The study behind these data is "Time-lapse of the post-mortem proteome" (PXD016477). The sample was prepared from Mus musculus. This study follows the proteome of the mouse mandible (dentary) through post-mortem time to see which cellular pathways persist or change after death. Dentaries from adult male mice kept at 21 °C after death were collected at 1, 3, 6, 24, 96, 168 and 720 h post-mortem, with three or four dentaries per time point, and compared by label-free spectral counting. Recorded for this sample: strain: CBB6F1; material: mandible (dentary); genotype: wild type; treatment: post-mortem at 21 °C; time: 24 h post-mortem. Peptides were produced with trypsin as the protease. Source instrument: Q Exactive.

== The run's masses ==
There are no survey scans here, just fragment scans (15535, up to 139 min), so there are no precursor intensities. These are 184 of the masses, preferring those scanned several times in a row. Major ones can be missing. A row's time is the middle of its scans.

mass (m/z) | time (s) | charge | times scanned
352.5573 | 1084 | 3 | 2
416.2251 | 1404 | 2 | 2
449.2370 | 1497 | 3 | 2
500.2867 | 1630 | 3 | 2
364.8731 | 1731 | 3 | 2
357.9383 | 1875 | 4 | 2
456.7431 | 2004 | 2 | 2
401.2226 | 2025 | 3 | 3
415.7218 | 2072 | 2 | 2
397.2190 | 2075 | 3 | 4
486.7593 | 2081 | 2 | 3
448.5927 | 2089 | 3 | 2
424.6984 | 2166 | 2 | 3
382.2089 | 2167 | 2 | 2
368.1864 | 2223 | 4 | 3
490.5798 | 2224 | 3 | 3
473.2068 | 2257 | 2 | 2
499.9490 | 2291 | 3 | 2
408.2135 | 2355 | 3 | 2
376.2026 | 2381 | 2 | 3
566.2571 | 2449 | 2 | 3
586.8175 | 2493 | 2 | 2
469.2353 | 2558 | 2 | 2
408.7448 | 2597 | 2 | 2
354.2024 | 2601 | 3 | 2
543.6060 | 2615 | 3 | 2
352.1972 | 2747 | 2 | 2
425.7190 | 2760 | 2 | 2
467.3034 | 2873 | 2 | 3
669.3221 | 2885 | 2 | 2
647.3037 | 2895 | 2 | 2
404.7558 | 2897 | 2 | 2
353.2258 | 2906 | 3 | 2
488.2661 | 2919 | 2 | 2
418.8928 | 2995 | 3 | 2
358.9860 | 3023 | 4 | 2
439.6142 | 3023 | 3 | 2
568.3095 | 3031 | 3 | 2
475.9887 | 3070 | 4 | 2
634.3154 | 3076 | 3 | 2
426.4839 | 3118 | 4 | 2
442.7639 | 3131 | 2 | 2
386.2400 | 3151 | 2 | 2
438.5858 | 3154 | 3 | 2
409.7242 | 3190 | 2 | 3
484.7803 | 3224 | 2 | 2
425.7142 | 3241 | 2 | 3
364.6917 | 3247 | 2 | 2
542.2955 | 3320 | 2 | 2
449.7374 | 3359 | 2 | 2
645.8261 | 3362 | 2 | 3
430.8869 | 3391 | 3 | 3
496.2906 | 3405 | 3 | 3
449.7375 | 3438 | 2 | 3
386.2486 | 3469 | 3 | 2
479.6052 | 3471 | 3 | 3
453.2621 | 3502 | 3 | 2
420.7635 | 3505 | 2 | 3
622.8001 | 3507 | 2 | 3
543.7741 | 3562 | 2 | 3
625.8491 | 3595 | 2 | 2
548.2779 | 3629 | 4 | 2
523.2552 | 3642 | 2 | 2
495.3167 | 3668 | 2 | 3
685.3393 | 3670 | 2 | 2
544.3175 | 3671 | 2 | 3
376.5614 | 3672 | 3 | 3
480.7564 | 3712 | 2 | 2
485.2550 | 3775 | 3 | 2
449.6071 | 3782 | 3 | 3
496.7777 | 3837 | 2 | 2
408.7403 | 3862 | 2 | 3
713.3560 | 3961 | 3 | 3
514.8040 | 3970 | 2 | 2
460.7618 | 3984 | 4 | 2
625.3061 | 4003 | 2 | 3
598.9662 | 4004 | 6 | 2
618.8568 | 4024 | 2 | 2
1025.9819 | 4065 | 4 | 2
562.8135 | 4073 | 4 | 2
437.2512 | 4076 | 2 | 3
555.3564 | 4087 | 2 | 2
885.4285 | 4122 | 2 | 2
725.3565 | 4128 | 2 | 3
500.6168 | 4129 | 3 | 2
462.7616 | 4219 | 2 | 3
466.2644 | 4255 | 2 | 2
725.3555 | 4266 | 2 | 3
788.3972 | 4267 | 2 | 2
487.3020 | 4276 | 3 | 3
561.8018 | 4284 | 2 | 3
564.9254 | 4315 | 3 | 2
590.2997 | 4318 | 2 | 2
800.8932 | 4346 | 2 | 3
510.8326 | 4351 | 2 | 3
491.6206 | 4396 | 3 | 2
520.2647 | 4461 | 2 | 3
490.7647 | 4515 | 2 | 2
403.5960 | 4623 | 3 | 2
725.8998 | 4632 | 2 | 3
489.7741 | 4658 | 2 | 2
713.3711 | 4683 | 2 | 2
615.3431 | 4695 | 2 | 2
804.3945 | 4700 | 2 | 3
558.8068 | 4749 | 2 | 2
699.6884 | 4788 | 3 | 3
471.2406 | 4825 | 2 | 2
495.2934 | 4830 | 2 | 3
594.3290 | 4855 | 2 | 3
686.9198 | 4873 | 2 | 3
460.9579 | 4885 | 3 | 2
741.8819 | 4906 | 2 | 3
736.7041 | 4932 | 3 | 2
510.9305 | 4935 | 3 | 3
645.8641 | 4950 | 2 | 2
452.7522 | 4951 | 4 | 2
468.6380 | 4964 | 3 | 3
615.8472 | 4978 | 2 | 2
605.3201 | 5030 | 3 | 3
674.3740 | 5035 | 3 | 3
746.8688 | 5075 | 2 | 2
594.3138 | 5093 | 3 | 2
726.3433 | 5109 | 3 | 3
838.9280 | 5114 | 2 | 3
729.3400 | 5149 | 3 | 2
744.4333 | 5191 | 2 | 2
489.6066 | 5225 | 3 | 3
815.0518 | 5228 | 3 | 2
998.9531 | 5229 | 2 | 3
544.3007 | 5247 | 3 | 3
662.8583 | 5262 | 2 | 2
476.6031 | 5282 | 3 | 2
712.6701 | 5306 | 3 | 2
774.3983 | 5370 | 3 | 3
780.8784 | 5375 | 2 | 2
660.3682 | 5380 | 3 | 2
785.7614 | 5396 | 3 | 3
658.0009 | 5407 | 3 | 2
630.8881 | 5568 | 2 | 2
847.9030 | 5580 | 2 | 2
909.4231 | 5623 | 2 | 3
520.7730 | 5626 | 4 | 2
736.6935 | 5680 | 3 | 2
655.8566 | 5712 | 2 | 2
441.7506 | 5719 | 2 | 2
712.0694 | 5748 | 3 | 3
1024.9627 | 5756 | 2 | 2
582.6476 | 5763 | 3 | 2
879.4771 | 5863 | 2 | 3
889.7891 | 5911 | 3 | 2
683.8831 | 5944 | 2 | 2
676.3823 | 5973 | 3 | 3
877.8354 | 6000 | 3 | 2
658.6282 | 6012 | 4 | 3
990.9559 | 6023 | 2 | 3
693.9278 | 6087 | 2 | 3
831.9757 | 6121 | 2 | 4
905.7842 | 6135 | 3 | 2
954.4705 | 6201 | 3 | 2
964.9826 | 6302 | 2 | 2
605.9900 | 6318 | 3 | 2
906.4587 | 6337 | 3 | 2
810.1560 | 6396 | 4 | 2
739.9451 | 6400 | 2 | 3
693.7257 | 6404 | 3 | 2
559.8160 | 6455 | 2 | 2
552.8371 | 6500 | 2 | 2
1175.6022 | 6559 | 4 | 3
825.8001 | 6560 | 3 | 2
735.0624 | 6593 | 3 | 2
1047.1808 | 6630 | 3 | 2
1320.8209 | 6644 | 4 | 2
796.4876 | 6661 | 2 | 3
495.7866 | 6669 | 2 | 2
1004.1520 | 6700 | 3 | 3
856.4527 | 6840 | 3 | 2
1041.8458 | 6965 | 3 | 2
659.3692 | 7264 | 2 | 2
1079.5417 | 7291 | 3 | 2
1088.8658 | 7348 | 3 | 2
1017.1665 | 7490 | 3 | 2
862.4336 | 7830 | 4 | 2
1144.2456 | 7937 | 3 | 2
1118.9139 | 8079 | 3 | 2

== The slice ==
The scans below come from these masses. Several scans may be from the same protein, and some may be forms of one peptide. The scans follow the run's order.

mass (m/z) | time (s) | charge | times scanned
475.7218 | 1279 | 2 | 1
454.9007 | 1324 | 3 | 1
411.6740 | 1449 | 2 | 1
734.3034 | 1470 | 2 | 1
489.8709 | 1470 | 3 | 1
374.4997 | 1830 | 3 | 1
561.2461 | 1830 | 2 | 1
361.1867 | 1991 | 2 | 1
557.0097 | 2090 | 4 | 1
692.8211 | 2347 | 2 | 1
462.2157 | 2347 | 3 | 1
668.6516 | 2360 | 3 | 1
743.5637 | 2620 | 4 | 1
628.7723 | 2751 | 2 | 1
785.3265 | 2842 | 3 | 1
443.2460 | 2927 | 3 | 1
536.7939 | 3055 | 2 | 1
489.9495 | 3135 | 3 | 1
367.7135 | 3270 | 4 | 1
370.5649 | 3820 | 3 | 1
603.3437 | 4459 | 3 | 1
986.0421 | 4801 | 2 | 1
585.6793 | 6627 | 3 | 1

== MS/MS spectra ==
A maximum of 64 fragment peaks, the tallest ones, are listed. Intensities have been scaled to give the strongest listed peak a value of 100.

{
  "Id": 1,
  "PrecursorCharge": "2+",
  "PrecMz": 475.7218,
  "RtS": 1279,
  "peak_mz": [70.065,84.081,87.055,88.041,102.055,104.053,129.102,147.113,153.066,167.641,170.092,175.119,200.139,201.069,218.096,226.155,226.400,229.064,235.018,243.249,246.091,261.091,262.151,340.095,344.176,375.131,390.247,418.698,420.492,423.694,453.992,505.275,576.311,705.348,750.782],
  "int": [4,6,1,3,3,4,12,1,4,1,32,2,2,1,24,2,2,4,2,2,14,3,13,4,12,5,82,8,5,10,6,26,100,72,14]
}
Proposed peptides:
#1 NMEADSRK - 0.98
Ions assigned:
| m/z | ion |
|---|---|
| 84.081 | Imm-K-NH3 |
| 87.055 | a(1) |
| 102.055 | Imm-E |
| 104.053 | Imm-M |
| 129.102 | y(1)-H2O |
| 147.113 | y(1) |
| 218.096 | a(2) |
| 229.064 | b(2)-NH3 |
| 246.091 | b(2) |
| 261.091 | int. ME |
| 344.176 | y(6)-H2O++ |
| 375.131 | b(3) |
| 390.247 | y(3) |
| 418.698 | y(7)++ |
| 505.275 | y(4) |
| 576.311 | y(5) |
| 705.348 | y(6) |

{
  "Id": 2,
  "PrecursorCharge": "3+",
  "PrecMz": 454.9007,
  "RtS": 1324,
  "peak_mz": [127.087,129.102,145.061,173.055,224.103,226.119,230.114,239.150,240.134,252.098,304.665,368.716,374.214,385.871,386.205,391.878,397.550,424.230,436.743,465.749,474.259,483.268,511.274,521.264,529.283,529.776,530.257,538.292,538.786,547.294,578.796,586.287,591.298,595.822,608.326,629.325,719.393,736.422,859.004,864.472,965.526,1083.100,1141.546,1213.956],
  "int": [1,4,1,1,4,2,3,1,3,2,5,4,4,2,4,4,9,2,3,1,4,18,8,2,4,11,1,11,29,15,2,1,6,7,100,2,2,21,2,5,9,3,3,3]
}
Proposed peptides:
#1 DGPQTQKPHRAQ - 0.99
Ions assigned:
| m/z | ion |
|---|---|
| 145.061 | a(2) |
| 173.055 | b(2) |
| 226.119 | int. PQ |
| 230.114 | int. QT |
| 252.098 | b(3)-H2O |
| 304.665 | y(5)++ |
| 368.716 | y(6)++ |
| 374.214 | y(3) |
| 397.550 | y(10)+++ |
| 424.230 | y(7)-NH3++ |
| 474.259 | y(8)-H2O++ |
| 483.268 | y(8)++ |
| 511.274 | y(4) |
| 538.292 | y(9)-H2O++ |
| 538.786 | y(9)-NH3++ |
| 547.294 | y(9)++ |
| 591.298 | y(5)-NH3 |
| 595.822 | y(10)++ |
| 608.326 | y(5) |
| 719.393 | y(6)-NH3 |
| 736.422 | y(6) |
| 864.472 | y(7) |
| 965.526 | y(8) |

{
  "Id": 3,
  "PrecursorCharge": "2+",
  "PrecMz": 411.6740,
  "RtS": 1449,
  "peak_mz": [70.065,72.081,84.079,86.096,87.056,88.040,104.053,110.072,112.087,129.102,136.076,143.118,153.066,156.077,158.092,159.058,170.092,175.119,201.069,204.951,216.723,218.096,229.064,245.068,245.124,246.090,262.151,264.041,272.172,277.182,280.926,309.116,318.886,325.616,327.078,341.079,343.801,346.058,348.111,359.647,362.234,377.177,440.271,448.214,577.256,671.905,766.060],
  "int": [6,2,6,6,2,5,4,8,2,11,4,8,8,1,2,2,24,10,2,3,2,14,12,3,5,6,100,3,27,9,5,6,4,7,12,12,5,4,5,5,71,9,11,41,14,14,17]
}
Against scan 1, the neutral mass is about 128.10 Da lighter. Recurring here: scan 1's b(2). Shifted by that mass: that scan's y(3) to 262.151 (y(2) here), y(4) to 377.177 (y(3) here), y(5) to 448.214 (y(4) here), y(6) to 577.256 (y(5) here).
Proposed peptides:
#1 NMEADSR - 0.90
Ions assigned:
| m/z | ion |
|---|---|
| 87.056 | a(1) |
| 88.040 | Imm-D |
| 104.053 | Imm-M |
| 112.087 | Imm-R-NH3 |
| 158.092 | y(1)-NH3 |
| 175.119 | y(1) |
| 218.096 | a(2) |
| 229.064 | b(2)-NH3 |
| 245.124 | y(2)-NH3 |
| 246.090 | b(2) |
| 262.151 | y(2) |
| 377.177 | y(3) |
| 448.214 | y(4) |
| 577.256 | y(5) |

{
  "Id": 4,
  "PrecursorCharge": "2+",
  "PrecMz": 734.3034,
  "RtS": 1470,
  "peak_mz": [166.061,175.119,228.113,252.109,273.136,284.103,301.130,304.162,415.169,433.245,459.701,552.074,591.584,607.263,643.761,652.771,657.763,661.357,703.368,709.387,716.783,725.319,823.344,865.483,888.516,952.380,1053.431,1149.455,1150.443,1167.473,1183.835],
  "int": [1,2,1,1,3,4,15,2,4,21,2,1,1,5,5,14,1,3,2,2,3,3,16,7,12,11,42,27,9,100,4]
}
Proposed peptides:
#1 YHNTESESSEER - 0.99
Ions assigned:
| m/z | ion |
|---|---|
| 175.119 | y(1) |
| 252.109 | int. HN |
| 273.136 | a(2) |
| 301.130 | b(2) |
| 304.162 | y(2) |
| 415.169 | b(3) |
| 607.263 | y(5) |
| 643.761 | y(11)-H2O++ |
| 652.771 | y(11)++ |
| 823.344 | y(7) |
| 952.380 | y(8) |
| 1053.431 | y(9) |
| 1149.455 | y(10)-H2O |
| 1150.443 | y(10)-NH3 |
| 1167.473 | y(10) |

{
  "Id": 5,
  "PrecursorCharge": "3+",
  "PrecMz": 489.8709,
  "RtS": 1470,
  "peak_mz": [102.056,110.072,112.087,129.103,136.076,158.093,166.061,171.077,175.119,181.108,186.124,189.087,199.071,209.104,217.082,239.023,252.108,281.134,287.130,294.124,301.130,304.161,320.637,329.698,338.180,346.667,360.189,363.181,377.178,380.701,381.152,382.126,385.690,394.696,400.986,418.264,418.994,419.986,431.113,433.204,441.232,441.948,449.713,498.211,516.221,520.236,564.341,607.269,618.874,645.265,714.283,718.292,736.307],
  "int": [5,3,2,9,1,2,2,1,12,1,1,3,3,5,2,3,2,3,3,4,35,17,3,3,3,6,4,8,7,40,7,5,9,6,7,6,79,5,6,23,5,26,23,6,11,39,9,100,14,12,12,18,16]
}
Same neutral mass as scan 4, in a different charge state and at about the same time. Recurring here: scan 4's b(2), y(1), y(2) and y(5).
Proposed peptides:
#1 YHNTESESSEER - 0.99
Ions assigned:
| m/z | ion |
|---|---|
| 102.056 | Imm-E |
| 110.072 | Imm-H |
| 112.087 | Imm-R-NH3 |
| 136.076 | Imm-Y |
| 158.093 | y(1)-NH3 |
| 175.119 | y(1) |
| 189.087 | int. ES-CO |
| 199.071 | int. ES-H2O |
| 217.082 | int. ES |
| 252.108 | y(4)-NH3++ |
| 301.130 | b(2) |
| 304.161 | y(2) |
| 433.204 | y(3) |
| 498.211 | b(4)-H2O |
| 516.221 | b(4) |
| 520.236 | y(4) |
| 607.269 | y(5) |
| 645.265 | b(5) |
| 714.283 | b(6)-H2O |
| 736.307 | y(6) |

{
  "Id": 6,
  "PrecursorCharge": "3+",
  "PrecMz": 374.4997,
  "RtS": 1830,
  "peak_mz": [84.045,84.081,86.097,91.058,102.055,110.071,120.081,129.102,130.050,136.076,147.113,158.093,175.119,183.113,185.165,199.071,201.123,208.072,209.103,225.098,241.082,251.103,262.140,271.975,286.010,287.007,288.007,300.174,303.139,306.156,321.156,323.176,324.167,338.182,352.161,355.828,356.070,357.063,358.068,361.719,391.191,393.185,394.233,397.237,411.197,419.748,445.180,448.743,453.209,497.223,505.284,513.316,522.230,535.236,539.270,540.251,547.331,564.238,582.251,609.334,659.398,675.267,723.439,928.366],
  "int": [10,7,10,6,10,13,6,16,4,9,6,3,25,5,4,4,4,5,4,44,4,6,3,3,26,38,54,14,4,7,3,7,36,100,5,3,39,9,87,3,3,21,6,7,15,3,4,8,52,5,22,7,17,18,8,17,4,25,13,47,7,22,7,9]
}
Proposed peptides:
#1 SHVSEEDYR - 0.99
Ions assigned:
| m/z | ion |
|---|---|
| 84.045 | Imm-E-H2O |
| 102.055 | Imm-E |
| 110.071 | Imm-H |
| 136.076 | Imm-Y |
| 158.093 | y(1)-NH3 |
| 175.119 | y(1) |
| 225.098 | b(2) |
| 306.156 | b(3)-H2O |
| 321.156 | y(2)-NH3 |
| 324.167 | b(3) |
| 338.182 | y(2) |
| 393.185 | b(4)-H2O |
| 411.197 | b(4) |
| 453.209 | y(3) |
| 522.230 | b(5)-H2O |
| 564.238 | y(4)-H2O |
| 582.251 | y(4) |

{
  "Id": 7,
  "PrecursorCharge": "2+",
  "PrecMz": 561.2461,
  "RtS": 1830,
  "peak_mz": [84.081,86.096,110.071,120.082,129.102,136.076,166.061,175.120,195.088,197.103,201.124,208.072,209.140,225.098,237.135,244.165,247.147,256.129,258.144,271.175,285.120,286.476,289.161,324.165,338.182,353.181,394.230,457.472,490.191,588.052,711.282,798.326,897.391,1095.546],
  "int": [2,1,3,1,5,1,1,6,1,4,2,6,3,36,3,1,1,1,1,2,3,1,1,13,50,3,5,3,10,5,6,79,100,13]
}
The same neutral mass as scan 6, in a different charge state and at about the same time. The peaks in common include that scan's b(2), b(3), y(1) and y(2).
Proposed peptides:
#1 SHVSEEDYR - 0.99
Ions assigned:
| m/z | ion |
|---|---|
| 110.071 | Imm-H |
| 136.076 | Imm-Y |
| 175.120 | y(1) |
| 197.103 | a(2) |
| 209.140 | int. HV-CO |
| 225.098 | b(2) |
| 237.135 | int. HV |
| 324.165 | b(3) |
| 338.182 | y(2) |
| 798.326 | y(6) |
| 897.391 | y(7) |

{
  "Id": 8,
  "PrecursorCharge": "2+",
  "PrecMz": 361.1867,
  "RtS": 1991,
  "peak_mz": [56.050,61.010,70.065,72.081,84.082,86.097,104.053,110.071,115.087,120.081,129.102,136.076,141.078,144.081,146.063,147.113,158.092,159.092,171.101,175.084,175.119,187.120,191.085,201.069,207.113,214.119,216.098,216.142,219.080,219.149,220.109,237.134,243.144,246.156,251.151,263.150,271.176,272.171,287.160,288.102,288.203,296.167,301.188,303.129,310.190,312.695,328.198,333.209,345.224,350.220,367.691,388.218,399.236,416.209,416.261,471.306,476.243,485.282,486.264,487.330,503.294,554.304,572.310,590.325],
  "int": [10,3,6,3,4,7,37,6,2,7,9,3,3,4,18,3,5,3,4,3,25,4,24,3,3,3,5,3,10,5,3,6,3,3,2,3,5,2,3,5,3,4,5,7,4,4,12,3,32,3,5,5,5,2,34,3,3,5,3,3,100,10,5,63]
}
Proposed peptides:
#1 MSSAGIR - 0.99
Ions assigned:
| m/z | ion |
|---|---|
| 86.097 | Imm-L/I |
| 104.053 | Imm-M |
| 158.092 | y(1)-NH3 |
| 175.119 | y(1) |
| 191.085 | a(2) |
| 201.069 | b(2)-H2O |
| 216.098 | int. SAG |
| 219.080 | b(2) |
| 243.144 | y(5)-H2O++ |
| 271.176 | y(2)-NH3 |
| 288.102 | b(3)-H2O |
| 288.203 | y(2) |
| 303.129 | int. SSAG |
| 328.198 | y(3)-NH3 |
| 345.224 | y(3) |
| 399.236 | y(4)-NH3 |
| 416.261 | y(4) |
| 485.282 | y(5)-H2O |
| 486.264 | y(5)-NH3 |
| 503.294 | y(5) |
| 572.310 | y(6)-H2O |
| 590.325 | y(6) |

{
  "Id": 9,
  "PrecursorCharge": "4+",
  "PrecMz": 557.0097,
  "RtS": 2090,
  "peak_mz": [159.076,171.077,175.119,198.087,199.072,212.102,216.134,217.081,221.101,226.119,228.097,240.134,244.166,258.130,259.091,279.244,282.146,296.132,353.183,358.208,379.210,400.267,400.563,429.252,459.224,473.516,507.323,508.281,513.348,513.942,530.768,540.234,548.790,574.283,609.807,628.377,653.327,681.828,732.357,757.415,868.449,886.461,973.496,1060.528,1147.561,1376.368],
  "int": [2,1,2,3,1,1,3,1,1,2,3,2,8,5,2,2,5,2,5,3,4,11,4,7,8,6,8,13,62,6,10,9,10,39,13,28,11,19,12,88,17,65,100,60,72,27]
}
Proposed peptides:
#1 SKEESNSTGSASSSEEDIRPK - 0.99
Ions assigned:
| m/z | ion |
|---|---|
| 159.076 | int. TG |
| 199.072 | int. ES-H2O |
| 216.134 | b(2) |
| 217.081 | int. ES |
| 244.166 | y(2) |
| 259.091 | int. EE |
| 379.210 | y(6)++ |
| 400.267 | y(3) |
| 513.348 | y(4) |
| 530.768 | y(9)++ |
| 574.283 | y(10)++ |
| 609.807 | y(11)++ |
| 628.377 | y(5) |
| 681.828 | y(13)++ |
| 732.357 | y(14)++ |
| 757.415 | y(6) |
| 868.449 | y(7)-H2O |
| 886.461 | y(7) |
| 973.496 | y(8) |
| 1060.528 | y(9) |
| 1147.561 | y(10) |

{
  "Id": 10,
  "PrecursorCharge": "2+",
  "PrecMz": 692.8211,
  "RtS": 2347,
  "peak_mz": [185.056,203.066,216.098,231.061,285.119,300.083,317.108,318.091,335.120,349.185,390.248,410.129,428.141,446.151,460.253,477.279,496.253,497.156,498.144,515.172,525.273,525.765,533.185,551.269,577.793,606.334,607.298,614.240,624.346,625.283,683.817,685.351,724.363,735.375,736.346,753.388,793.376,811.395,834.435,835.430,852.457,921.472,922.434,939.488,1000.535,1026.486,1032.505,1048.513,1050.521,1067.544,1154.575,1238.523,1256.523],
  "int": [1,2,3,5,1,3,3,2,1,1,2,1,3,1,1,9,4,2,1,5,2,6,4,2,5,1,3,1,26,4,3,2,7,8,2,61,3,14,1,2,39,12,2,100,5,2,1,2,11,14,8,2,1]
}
Proposed peptides:
#1 DDSQSVEFSSRK - 0.99
Ions assigned:
| m/z | ion |
|---|---|
| 203.066 | a(2) |
| 216.098 | int. SQ |
| 231.061 | b(2) |
| 300.083 | b(3)-H2O |
| 318.091 | b(3) |
| 390.248 | y(3) |
| 428.141 | b(4)-H2O |
| 446.151 | b(4) |
| 460.253 | y(4)-NH3 |
| 477.279 | y(4) |
| 515.172 | b(5)-H2O |
| 525.273 | y(9)-H2O++ |
| 525.765 | y(9)-NH3++ |
| 533.185 | b(5) |
| 577.793 | y(10)++ |
| 606.334 | y(5)-H2O |
| 614.240 | b(6)-H2O |
| 624.346 | y(5) |
| 683.817 | precursor-H2O++ |
| 735.375 | y(6)-H2O |
| 753.388 | y(6) |
| 834.435 | y(7)-H2O |
| 835.430 | y(7)-NH3 |
| 852.457 | y(7) |
| 921.472 | y(8)-H2O |
| 939.488 | y(8) |
| 1050.521 | y(9)-NH3 |
| 1067.544 | y(9) |
| 1154.575 | y(10) |
| 1238.523 | b(11) |

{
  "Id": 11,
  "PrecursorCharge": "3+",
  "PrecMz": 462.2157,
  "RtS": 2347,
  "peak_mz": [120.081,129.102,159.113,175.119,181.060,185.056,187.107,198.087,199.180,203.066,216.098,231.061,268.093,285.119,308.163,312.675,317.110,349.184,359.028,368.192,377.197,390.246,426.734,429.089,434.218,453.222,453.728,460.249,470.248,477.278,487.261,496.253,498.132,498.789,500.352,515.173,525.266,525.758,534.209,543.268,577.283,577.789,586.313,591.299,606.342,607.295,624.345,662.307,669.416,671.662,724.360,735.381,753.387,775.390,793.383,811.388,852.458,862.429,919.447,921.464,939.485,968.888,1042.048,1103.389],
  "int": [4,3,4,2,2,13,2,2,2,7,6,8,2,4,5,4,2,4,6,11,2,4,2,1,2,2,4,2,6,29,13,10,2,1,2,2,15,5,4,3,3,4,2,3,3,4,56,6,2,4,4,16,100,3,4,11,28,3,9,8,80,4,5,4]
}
The same neutral mass as scan 10, at another charge and at about the same time. Shared peaks include that scan's b(2), y(3), y(4), y(5), y(6), y(7), y(8) and y(10)++.
Proposed peptides:
#1 DDSQSVEFSSRK - 0.99
Ions assigned:
| m/z | ion |
|---|---|
| 120.081 | Imm-F |
| 129.102 | y(1)-H2O |
| 159.113 | int. SV-CO |
| 187.107 | int. SV |
| 198.087 | int. SQ-H2O |
| 203.066 | a(2) |
| 216.098 | int. SQ |
| 231.061 | b(2) |
| 312.675 | y(5)++ |
| 368.192 | y(6)-H2O++ |
| 377.197 | y(6)++ |
| 390.246 | y(3) |
| 426.734 | y(7)++ |
| 460.249 | y(4)-NH3 |
| 470.248 | y(8)++ |
| 477.278 | y(4) |
| 515.173 | b(5)-H2O |
| 525.266 | y(9)-H2O++ |
| 525.758 | y(9)-NH3++ |
| 577.789 | y(10)++ |
| 606.342 | y(5)-H2O |
| 624.345 | y(5) |
| 735.381 | y(6)-H2O |
| 753.387 | y(6) |
| 852.458 | y(7) |
| 921.464 | y(8)-H2O |
| 939.485 | y(8) |

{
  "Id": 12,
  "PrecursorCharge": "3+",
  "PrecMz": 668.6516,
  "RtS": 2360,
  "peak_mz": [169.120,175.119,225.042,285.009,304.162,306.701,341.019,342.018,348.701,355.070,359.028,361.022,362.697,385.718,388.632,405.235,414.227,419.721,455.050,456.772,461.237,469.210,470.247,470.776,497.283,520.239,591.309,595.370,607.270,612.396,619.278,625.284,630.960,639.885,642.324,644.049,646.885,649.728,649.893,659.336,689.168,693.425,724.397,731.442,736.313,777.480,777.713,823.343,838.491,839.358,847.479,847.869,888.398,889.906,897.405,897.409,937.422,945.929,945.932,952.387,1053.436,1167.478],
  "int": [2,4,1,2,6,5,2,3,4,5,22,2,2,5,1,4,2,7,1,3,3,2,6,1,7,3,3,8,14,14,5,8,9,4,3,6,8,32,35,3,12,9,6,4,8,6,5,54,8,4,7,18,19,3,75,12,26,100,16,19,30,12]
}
Against scan 4, this peptide measures about 536.34 Da heavier. Shared peaks include that scan's y(1), y(2), y(5), y(7), y(8), y(9) and y(10).
Proposed peptides:
#1 LPVARYHNTESESSEER - 0.99
Ions assigned:
| m/z | ion |
|---|---|
| 175.119 | y(1) |
| 304.162 | y(2) |
| 520.239 | y(4) |
| 591.309 | b(10)++ |
| 607.270 | y(5) |
| 630.960 | y(16)+++ |
| 736.313 | y(6) |
| 823.343 | y(7) |
| 839.358 | y(14)-NH3++ |
| 847.869 | y(14)++ |
| 888.398 | y(15)-H2O++ |
| 897.405 | y(15)++ |
| 937.422 | y(16)-NH3++ |
| 945.932 | y(16)++ |
| 952.387 | y(8) |
| 1053.436 | y(9) |
| 1167.478 | y(10) |

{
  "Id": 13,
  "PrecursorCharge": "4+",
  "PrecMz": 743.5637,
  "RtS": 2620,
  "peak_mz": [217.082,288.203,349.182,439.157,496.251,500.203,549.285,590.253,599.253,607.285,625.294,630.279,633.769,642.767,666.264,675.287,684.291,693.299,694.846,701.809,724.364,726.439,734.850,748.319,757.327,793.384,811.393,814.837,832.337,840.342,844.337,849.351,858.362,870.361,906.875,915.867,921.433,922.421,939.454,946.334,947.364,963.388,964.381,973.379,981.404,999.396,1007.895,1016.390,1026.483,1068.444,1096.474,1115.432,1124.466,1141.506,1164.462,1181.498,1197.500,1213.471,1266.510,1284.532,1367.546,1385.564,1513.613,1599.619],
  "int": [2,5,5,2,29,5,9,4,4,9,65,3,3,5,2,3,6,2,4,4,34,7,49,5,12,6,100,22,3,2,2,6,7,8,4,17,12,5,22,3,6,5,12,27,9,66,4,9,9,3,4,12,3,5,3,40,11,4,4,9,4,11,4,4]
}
Proposed peptides:
#1 SEESKGDHEPTSTQDSDDSQSVEFSSR - 0.99
Ions assigned:
| m/z | ion |
|---|---|
| 217.082 | b(2) |
| 349.182 | y(3) |
| 439.157 | int. GDHE |
| 496.251 | y(4) |
| 500.203 | b(9)++ |
| 590.253 | b(11)-H2O++ |
| 599.253 | b(11)++ |
| 607.285 | y(5)-H2O |
| 625.294 | y(5) |
| 633.769 | b(12)-H2O++ |
| 642.767 | b(12)++ |
| 684.291 | b(13)-H2O++ |
| 693.299 | b(13)++ |
| 724.364 | y(6) |
| 748.319 | b(14)-H2O++ |
| 757.327 | b(14)++ |
| 793.384 | y(7)-H2O |
| 811.393 | y(7) |
| 814.837 | b(15)++ |
| 849.351 | b(16)-H2O++ |
| 858.362 | b(16)++ |
| 870.361 | b(8) |
| 915.867 | b(17)++ |
| 921.433 | y(8)-H2O |
| 922.421 | y(8)-NH3 |
| 939.454 | y(8) |
| 964.381 | b(18)-H2O++ |
| 973.379 | b(18)++ |
| 981.404 | b(9)-H2O |
| 999.396 | b(9) |
| 1007.895 | b(19)-H2O++ |
| 1026.483 | y(9) |
| 1115.432 | b(21)-H2O++ |
| 1141.506 | y(10) |
| 1197.500 | b(11) |
| 1266.510 | b(12)-H2O |
| 1284.532 | b(12) |
| 1385.564 | b(13) |

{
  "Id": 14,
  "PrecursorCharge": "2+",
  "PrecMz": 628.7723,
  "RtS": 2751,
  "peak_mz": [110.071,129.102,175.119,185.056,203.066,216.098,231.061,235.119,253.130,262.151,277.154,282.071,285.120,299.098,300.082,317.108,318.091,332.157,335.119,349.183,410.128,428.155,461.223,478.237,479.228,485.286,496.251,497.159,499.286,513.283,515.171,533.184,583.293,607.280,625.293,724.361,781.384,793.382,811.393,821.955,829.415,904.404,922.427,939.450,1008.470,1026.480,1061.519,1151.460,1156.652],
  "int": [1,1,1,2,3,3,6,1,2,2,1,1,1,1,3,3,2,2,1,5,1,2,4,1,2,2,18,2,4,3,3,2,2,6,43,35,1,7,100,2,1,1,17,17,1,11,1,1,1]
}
Compared with scan 11, this peptide measures about 128.10 Da lighter. Shared peaks include that scan's b(2). Shifted by that mass: scan 11's y(3) to 262.151 (y(2) here), y(4) to 349.183 (y(3) here), y(5) to 496.251 (y(4) here), y(6) to 625.293 (y(5) here), y(7) to 724.361 (y(6) here).
Proposed peptides:
#1 DDSQSVEFSSR - 0.99
Ions assigned:
| m/z | ion |
|---|---|
| 175.119 | y(1) |
| 203.066 | a(2) |
| 216.098 | int. SQ |
| 231.061 | b(2) |
| 262.151 | y(2) |
| 300.082 | b(3)-H2O |
| 318.091 | b(3) |
| 332.157 | y(3)-NH3 |
| 349.183 | y(3) |
| 461.223 | y(8)-H2O++ |
| 478.237 | y(4)-H2O |
| 479.228 | y(4)-NH3 |
| 496.251 | y(4) |
| 515.171 | b(5)-H2O |
| 533.184 | b(5) |
| 607.280 | y(5)-H2O |
| 625.293 | y(5) |
| 724.361 | y(6) |
| 793.382 | y(7)-H2O |
| 811.393 | y(7) |
| 922.427 | y(8)-NH3 |
| 939.450 | y(8) |
| 1008.470 | y(9)-H2O |
| 1026.480 | y(9) |

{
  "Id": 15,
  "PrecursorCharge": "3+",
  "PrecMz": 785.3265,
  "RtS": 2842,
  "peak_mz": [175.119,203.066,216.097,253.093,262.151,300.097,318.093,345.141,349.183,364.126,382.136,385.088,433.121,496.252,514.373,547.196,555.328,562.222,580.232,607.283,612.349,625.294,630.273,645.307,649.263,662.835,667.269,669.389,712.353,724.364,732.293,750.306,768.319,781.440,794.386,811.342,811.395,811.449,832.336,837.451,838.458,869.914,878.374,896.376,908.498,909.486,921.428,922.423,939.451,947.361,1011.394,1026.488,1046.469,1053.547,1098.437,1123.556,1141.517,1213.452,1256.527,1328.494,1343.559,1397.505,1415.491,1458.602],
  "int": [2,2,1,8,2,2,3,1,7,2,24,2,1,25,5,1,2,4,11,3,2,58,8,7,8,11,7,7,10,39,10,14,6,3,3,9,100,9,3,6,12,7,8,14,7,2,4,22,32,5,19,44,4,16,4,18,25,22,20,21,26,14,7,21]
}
Compared with scan 13, this peptide measures about 617.27 Da lighter. Recurring here: that scan's y(3), y(4), y(5), y(6), y(7), y(8), y(9) and y(10). Shifted by that mass: scan 13's b(8) to 253.093 (b(2) here), b(9) to 382.136 (b(3) here), b(11) to 580.232 (b(5) here), b(12) to 667.269 (b(6) here).
Proposed peptides:
#1 DHEPTSTQDSDDSQSVEFSSR - 0.99
Ions assigned:
| m/z | ion |
|---|---|
| 175.119 | y(1) |
| 203.066 | int. DS |
| 216.097 | int. SQ |
| 253.093 | b(2) |
| 262.151 | y(2) |
| 318.093 | int. DSD |
| 345.141 | int. TQD |
| 349.183 | y(3) |
| 364.126 | b(3)-H2O |
| 382.136 | b(3) |
| 433.121 | int. DSDD |
| 496.252 | y(4) |
| 562.222 | b(5)-H2O |
| 580.232 | b(5) |
| 607.283 | y(5)-H2O |
| 625.294 | y(5) |
| 630.273 | int. PTSTQD |
| 649.263 | b(6)-H2O |
| 667.269 | b(6) |
| 724.364 | y(6) |
| 750.306 | b(7)-H2O |
| 768.319 | b(7) |
| 811.395 | y(7) |
| 878.374 | b(8)-H2O |
| 896.376 | b(8) |
| 922.423 | y(8)-NH3 |
| 939.451 | y(8) |
| 1011.394 | b(9) |
| 1026.488 | y(9) |
| 1098.437 | b(10) |
| 1141.517 | y(10) |
| 1213.452 | b(11) |
| 1256.527 | y(11) |
| 1328.494 | b(12) |
| 1343.559 | y(12) |
| 1397.505 | b(13)-H2O |
| 1458.602 | y(13) |

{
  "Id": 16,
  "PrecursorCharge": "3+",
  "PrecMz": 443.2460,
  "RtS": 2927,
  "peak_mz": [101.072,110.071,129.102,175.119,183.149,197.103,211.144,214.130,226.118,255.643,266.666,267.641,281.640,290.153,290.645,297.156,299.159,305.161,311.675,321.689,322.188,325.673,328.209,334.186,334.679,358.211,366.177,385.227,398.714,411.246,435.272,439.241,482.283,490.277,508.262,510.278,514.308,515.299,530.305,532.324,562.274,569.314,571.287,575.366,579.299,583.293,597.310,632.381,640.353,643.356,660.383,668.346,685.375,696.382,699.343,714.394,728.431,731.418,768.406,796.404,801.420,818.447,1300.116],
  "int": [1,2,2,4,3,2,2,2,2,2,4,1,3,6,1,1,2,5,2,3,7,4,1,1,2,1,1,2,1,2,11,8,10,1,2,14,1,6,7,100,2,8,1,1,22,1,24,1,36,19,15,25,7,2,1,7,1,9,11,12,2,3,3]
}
Proposed peptides:
#1 GRPQASAQPIFR - 0.99
Ions assigned:
| m/z | ion |
|---|---|
| 101.072 | Imm-Q |
| 175.119 | y(1) |
| 183.149 | int. PI-CO |
| 197.103 | b(2)-NH3 |
| 211.144 | int. PI |
| 214.130 | b(2) |
| 226.118 | int. PQ |
| 255.643 | b(5)++ |
| 266.666 | y(4)++ |
| 290.153 | b(6)-H2O++ |
| 290.645 | b(6)-NH3++ |
| 297.156 | int. PQA |
| 299.159 | b(6)++ |
| 305.161 | y(2)-NH3 |
| 322.188 | y(2) |
| 325.673 | b(7)-H2O++ |
| 334.679 | b(7)++ |
| 358.211 | int. PIF |
| 411.246 | a(4) |
| 435.272 | y(3) |
| 439.241 | b(4) |
| 482.283 | a(5) |
| 510.278 | b(5) |
| 515.299 | y(4)-NH3 |
| 532.324 | y(4) |
| 569.314 | a(6) |
| 579.299 | b(6)-H2O |
| 597.310 | b(6) |
| 640.353 | a(7) |
| 643.356 | y(5)-NH3 |
| 660.383 | y(5) |
| 668.346 | b(7) |
| 714.394 | y(6)-NH3 |
| 731.418 | y(6) |
| 768.406 | a(8) |
| 796.404 | b(8) |
| 801.420 | y(7)-NH3 |
| 818.447 | y(7) |

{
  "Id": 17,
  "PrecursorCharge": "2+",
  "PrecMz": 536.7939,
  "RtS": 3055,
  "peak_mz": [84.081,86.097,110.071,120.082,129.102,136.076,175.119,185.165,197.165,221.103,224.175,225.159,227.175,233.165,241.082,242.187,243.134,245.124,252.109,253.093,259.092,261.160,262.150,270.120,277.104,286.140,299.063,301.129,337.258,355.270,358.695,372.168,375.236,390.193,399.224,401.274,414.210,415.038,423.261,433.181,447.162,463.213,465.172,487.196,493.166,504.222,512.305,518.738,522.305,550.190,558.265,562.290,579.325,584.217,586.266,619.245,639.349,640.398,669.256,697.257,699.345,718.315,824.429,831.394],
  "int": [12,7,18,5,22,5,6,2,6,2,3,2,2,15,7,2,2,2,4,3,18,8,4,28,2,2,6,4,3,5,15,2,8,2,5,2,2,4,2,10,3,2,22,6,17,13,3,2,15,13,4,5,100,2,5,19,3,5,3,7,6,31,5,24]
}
Proposed peptides:
#1 KLIVDAYHN - 0.99
Ions assigned:
| m/z | ion |
|---|---|
| 84.081 | Imm-K-NH3 |
| 86.097 | Imm-L/I |
| 110.071 | Imm-H |
| 136.076 | Imm-Y |
| 224.175 | b(2)-H2O |
| 225.159 | b(2)-NH3 |
| 242.187 | b(2) |
| 252.109 | y(2)-H2O |
| 253.093 | y(2)-NH3 |
| 270.120 | y(2) |
| 286.140 | int. VDA |
| 337.258 | b(3)-H2O |
| 355.270 | b(3) |
| 372.168 | int. AYH |
| 399.224 | int. IVDA |
| 433.181 | y(3) |
| 487.196 | y(4)-NH3 |
| 504.222 | y(4) |
| 619.245 | y(5) |
| 640.398 | b(6) |
| 718.315 | y(6) |
| 831.394 | y(7) |

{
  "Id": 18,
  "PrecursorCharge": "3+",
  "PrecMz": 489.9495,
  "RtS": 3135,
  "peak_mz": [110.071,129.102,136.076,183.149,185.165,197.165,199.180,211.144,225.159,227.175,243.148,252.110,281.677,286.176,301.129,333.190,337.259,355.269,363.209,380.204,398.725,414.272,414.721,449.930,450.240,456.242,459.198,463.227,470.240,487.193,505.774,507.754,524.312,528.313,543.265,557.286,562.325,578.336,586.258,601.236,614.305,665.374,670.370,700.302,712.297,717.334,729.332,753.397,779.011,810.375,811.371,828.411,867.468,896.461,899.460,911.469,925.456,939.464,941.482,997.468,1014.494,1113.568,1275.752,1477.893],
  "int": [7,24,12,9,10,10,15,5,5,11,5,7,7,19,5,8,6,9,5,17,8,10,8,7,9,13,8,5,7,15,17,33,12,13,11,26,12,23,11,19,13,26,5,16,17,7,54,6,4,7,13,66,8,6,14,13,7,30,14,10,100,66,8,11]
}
Compared with scan 17, this peptide measures about 395.25 Da heavier. Recurring here: that scan's b(3). Shifted by that mass: scan 17's y(2) to 665.374 (y(6) here), y(5) to 1014.494 (y(9) here), y(6) to 1113.568 (y(10) here).
Proposed peptides:
#1 KLIVDAYHNKPIG - 0.99
Ions assigned:
| m/z | ion |
|---|---|
| 110.071 | Imm-H |
| 136.076 | Imm-Y |
| 225.159 | b(2)-NH3 |
| 286.176 | y(3) |
| 333.190 | y(6)++ |
| 337.259 | b(3)-H2O |
| 355.269 | b(3) |
| 380.204 | int. HNK |
| 414.272 | y(4) |
| 414.721 | y(7)++ |
| 450.240 | y(8)++ |
| 487.193 | int. DAYH |
| 507.754 | y(9)++ |
| 528.313 | y(5) |
| 543.265 | int. YHNK |
| 557.286 | y(10)++ |
| 665.374 | y(6) |
| 670.370 | y(12)++ |
| 997.468 | y(9)-NH3 |
| 1014.494 | y(9) |
| 1113.568 | y(10) |

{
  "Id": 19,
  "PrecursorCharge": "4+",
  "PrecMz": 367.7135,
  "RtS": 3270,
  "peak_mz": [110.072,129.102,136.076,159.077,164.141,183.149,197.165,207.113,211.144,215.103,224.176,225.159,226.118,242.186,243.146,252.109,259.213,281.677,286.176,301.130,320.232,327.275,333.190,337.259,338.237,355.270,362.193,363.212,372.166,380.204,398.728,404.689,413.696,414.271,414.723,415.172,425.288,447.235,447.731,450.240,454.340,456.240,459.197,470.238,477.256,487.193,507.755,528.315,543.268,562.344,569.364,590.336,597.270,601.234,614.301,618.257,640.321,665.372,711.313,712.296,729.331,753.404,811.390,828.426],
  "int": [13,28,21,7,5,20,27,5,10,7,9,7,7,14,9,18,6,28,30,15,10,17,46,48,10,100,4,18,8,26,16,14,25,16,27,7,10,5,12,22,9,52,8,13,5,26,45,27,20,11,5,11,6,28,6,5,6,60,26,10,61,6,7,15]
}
The same neutral mass as scan 18, in a different charge state, but 2 min later. Recurring here: scan 18's y(3), y(4), y(5), y(6), y(6)++, y(7)++, y(8)++ and y(9)++.
Proposed peptides:
#1 KLIVDAYHNKPIG - 0.99
Ions assigned:
| m/z | ion |
|---|---|
| 110.072 | Imm-H |
| 136.076 | Imm-Y |
| 183.149 | int. PI-CO |
| 211.144 | int. PI |
| 215.103 | int. VD |
| 224.176 | b(2)-H2O |
| 225.159 | b(2)-NH3 |
| 242.186 | b(2) |
| 243.146 | int. NK |
| 252.109 | int. HN |
| 286.176 | y(3) |
| 301.130 | int. YH |
| 327.275 | a(3) |
| 333.190 | y(6)++ |
| 337.259 | b(3)-H2O |
| 355.270 | b(3) |
| 363.212 | precursor-H2O++++ |
| 372.166 | int. AYH |
| 380.204 | int. HNK |
| 414.271 | y(4) |
| 414.723 | y(7)++ |
| 415.172 | int. YHN |
| 450.240 | y(8)++ |
| 454.340 | b(4) |
| 477.256 | int. HNKP |
| 487.193 | int. DAYH |
| 507.755 | y(9)++ |
| 528.315 | y(5) |
| 543.268 | int. YHNK |
| 569.364 | b(5) |
| 665.372 | y(6) |

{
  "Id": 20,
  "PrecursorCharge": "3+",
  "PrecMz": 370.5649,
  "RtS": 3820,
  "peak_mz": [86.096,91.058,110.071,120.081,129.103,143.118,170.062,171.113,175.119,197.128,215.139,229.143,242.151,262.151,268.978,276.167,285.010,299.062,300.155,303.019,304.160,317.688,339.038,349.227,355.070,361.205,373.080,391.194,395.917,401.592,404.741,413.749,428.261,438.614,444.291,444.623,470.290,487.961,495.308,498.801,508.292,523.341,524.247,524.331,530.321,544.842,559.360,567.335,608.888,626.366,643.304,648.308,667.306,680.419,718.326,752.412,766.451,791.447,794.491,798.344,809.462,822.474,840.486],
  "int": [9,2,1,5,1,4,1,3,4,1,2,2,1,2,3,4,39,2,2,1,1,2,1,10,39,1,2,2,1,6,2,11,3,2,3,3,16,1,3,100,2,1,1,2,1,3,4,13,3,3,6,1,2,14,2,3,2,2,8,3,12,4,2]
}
Proposed peptides:
#1 LGLELGRPVR - 0.99
Ions assigned:
| m/z | ion |
|---|---|
| 86.096 | Imm-L/I |
| 143.118 | a(2) |
| 171.113 | b(2) |
| 175.119 | y(1) |
| 197.128 | int. PV |
| 276.167 | y(7)+++ |
| 300.155 | int. GLE |
| 349.227 | y(6)++ |
| 404.741 | y(7)-H2O++ |
| 413.749 | y(7)++ |
| 470.290 | y(8)++ |
| 498.801 | y(9)++ |
| 567.335 | y(5)-NH3 |
| 680.419 | y(6)-NH3 |
| 809.462 | y(7)-NH3 |

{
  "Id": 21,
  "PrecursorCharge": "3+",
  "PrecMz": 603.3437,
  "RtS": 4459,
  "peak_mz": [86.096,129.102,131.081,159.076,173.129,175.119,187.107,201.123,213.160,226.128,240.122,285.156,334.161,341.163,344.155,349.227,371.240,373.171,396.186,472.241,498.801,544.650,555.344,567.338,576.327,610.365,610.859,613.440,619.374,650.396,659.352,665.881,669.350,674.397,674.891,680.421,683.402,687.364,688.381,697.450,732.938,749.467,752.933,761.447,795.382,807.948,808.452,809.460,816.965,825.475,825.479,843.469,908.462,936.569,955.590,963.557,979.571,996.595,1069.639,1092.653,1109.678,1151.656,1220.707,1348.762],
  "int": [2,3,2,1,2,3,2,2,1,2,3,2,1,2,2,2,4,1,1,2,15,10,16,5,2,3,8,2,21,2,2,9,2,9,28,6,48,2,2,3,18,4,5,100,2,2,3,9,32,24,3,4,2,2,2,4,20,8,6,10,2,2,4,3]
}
Against scan 20, the neutral mass is about 698.34 Da heavier. Shared peaks include scan 20's y(1), y(6)++ and y(9)++.
Proposed peptides:
#1 SAQGVQQLGLELGRPVR - 0.99
Ions assigned:
| m/z | ion |
|---|---|
| 86.096 | Imm-L/I |
| 131.081 | a(2) |
| 159.076 | b(2) |
| 175.119 | y(1) |
| 285.156 | int. QGV |
| 344.155 | b(4) |
| 349.227 | y(6)++ |
| 371.240 | y(3) |
| 498.801 | y(9)++ |
| 555.344 | y(10)++ |
| 567.338 | y(5)-NH3 |
| 610.365 | y(11)-H2O++ |
| 610.859 | y(11)-NH3++ |
| 619.374 | y(11)++ |
| 674.397 | y(12)-H2O++ |
| 674.891 | y(12)-NH3++ |
| 680.421 | y(6)-NH3 |
| 683.402 | y(12)++ |
| 697.450 | y(6) |
| 732.938 | y(13)++ |
| 752.933 | y(14)-NH3++ |
| 761.447 | y(14)++ |
| 808.452 | b(16)-H2O++ |
| 809.460 | y(7)-NH3 |
| 816.965 | y(15)-NH3++ |
| 825.475 | y(15)++ |
| 979.571 | y(9)-NH3 |
| 996.595 | y(9) |
| 1092.653 | y(10)-NH3 |
| 1109.678 | y(10) |
| 1220.707 | y(11)-NH3 |
| 1348.762 | y(12)-NH3 |

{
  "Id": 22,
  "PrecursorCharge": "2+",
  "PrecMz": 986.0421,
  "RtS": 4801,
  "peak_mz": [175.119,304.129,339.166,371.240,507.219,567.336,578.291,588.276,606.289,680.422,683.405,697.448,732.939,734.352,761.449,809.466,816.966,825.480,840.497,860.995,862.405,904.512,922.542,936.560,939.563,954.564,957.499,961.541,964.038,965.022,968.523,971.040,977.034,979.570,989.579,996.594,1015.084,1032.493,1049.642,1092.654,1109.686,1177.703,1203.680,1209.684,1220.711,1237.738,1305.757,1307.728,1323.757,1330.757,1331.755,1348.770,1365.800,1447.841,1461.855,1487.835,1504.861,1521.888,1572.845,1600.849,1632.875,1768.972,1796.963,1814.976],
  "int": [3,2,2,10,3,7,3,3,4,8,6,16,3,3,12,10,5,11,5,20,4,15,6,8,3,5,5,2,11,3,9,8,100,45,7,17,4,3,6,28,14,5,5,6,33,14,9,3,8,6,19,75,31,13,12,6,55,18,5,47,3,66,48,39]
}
Relative to scan 21, this peptide measures about 163.06 Da heavier. Shared peaks include scan 21's y(3), y(6), y(9), y(10), y(12)++, y(13)++, y(14)++ and y(15)++. Moved by the same mass: that scan's b(4) to 507.219 (b(5) here).
Proposed peptides:
#1 YSAQGVQQLGLELGRPVR - 0.99
Ions assigned:
| m/z | ion |
|---|---|
| 175.119 | y(1) |
| 304.129 | b(3)-H2O |
| 371.240 | y(3) |
| 507.219 | b(5) |
| 567.336 | y(5)-NH3 |
| 578.291 | a(6) |
| 588.276 | b(6)-H2O |
| 606.289 | b(6) |
| 680.422 | y(6)-NH3 |
| 683.405 | y(12)++ |
| 697.448 | y(6) |
| 732.939 | y(13)++ |
| 734.352 | b(7) |
| 761.449 | y(14)++ |
| 809.466 | y(7)-NH3 |
| 816.966 | y(15)-NH3++ |
| 825.480 | y(15)++ |
| 860.995 | y(16)++ |
| 862.405 | b(8) |
| 904.512 | y(17)++ |
| 922.542 | y(8)-NH3 |
| 939.563 | y(8) |
| 977.034 | precursor-H2O++ |
| 979.570 | y(9)-NH3 |
| 996.594 | y(9) |
| 1092.654 | y(10)-NH3 |
| 1109.686 | y(10) |
| 1220.711 | y(11)-NH3 |
| 1237.738 | y(11) |
| 1348.770 | y(12)-NH3 |
| 1365.800 | y(12) |
| 1447.841 | y(13)-NH3 |
| 1504.861 | y(14)-NH3 |
| 1521.888 | y(14) |
| 1572.845 | a(15) |
| 1600.849 | b(15) |
| 1768.972 | a(17) |
| 1796.963 | b(17) |

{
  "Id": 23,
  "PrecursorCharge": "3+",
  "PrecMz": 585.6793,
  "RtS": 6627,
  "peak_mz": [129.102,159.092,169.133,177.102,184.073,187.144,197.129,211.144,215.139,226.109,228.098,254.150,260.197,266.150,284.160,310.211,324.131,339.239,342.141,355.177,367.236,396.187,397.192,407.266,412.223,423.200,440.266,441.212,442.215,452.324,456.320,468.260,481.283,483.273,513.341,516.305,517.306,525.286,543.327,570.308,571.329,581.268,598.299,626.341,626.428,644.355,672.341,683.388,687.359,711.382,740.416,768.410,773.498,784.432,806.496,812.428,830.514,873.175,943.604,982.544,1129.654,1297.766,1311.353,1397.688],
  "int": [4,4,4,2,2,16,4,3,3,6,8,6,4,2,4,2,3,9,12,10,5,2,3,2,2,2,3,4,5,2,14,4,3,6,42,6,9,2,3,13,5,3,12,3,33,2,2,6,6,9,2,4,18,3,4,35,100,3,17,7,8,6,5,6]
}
Proposed peptides:
#1 TIDKPAWLGFLGPVIK - 0.99
Ions assigned:
| m/z | ion |
|---|---|
| 129.102 | y(1)-H2O |
| 159.092 | Imm-W |
| 187.144 | a(2) |
| 197.129 | b(2)-H2O |
| 215.139 | b(2) |
| 254.150 | int. GPV |
| 260.197 | y(2) |
| 310.211 | int. PVI |
| 355.177 | int. PAW |
| 367.236 | int. LGPV |
| 412.223 | int. DKPA |
| 456.320 | y(4) |
| 468.260 | int. PAWL |
| 483.273 | int. KPAW |
| 513.341 | y(5) |
| 525.286 | int. PAWLG |
| 626.341 | b(6) |
| 626.428 | y(6) |
| 773.498 | y(7) |
| 784.432 | a(7) |
| 812.428 | b(7) |
| 830.514 | y(8) |
| 943.604 | y(9) |
| 982.544 | b(9) |
| 1129.654 | y(10) |
| 1297.766 | y(12) |

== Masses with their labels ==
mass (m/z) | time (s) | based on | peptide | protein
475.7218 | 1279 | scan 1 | NMEADSRK | Dmp1
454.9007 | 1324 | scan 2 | DGPQTQKPHRAQ | Col11a2
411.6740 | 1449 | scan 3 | NMEADSR | Dmp1
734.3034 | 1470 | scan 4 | YHNTESESSEER | Dmp1
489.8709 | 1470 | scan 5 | YHNTESESSEER | Dmp1
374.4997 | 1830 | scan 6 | SHVSEEDYR | Dmp1
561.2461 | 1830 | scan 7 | SHVSEEDYR | Dmp1
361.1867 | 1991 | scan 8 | MSSAGIR | Dmp1
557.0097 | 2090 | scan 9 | SKEESNSTGSASSSEEDIRPK | Dmp1
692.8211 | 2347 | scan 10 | DDSQSVEFSSRK | Dmp1
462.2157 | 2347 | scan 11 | DDSQSVEFSSRK | Dmp1
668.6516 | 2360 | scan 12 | LPVARYHNTESESSEER | Dmp1
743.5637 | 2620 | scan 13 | SEESKGDHEPTSTQDSDDSQSVEFSSR | Dmp1
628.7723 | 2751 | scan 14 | DDSQSVEFSSR | Dmp1
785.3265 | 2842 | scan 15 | DHEPTSTQDSDDSQSVEFSSR | Dmp1
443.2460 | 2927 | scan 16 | GRPQASAQPIFR | Col11a2
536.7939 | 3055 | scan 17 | KLIVDAYHN | Dmp1
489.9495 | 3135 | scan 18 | KLIVDAYHNKPIG | Dmp1
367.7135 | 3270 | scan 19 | KLIVDAYHNKPIG | Dmp1
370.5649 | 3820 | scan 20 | LGLELGRPVR | Col11a2
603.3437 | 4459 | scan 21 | SAQGVQQLGLELGRPVR | Col11a2
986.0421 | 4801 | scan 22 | YSAQGVQQLGLELGRPVR | Col11a2
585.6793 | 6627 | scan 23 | TIDKPAWLGFLGPVIK | Cp

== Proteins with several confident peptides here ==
- Scans 1, 3, 4, 5, 6, 7, 8, 9, 10, 11, 12, 13, 14, 15, 17, 18 and 19: 13 peptides of Dentin matrix acidic phosphoprotein 1 (Dmp1, O55188). These scans cover residues 17-33, 227-261, 266-274 and 452-492 of its 503 residues.
- Scans 2, 16, 20, 21 and 22: 5 peptides of Collagen alpha-2(XI) chain (Col11a2, Q64739). These scans cover residues 104-121, 129-140 and 234-245 of its 1736 residues.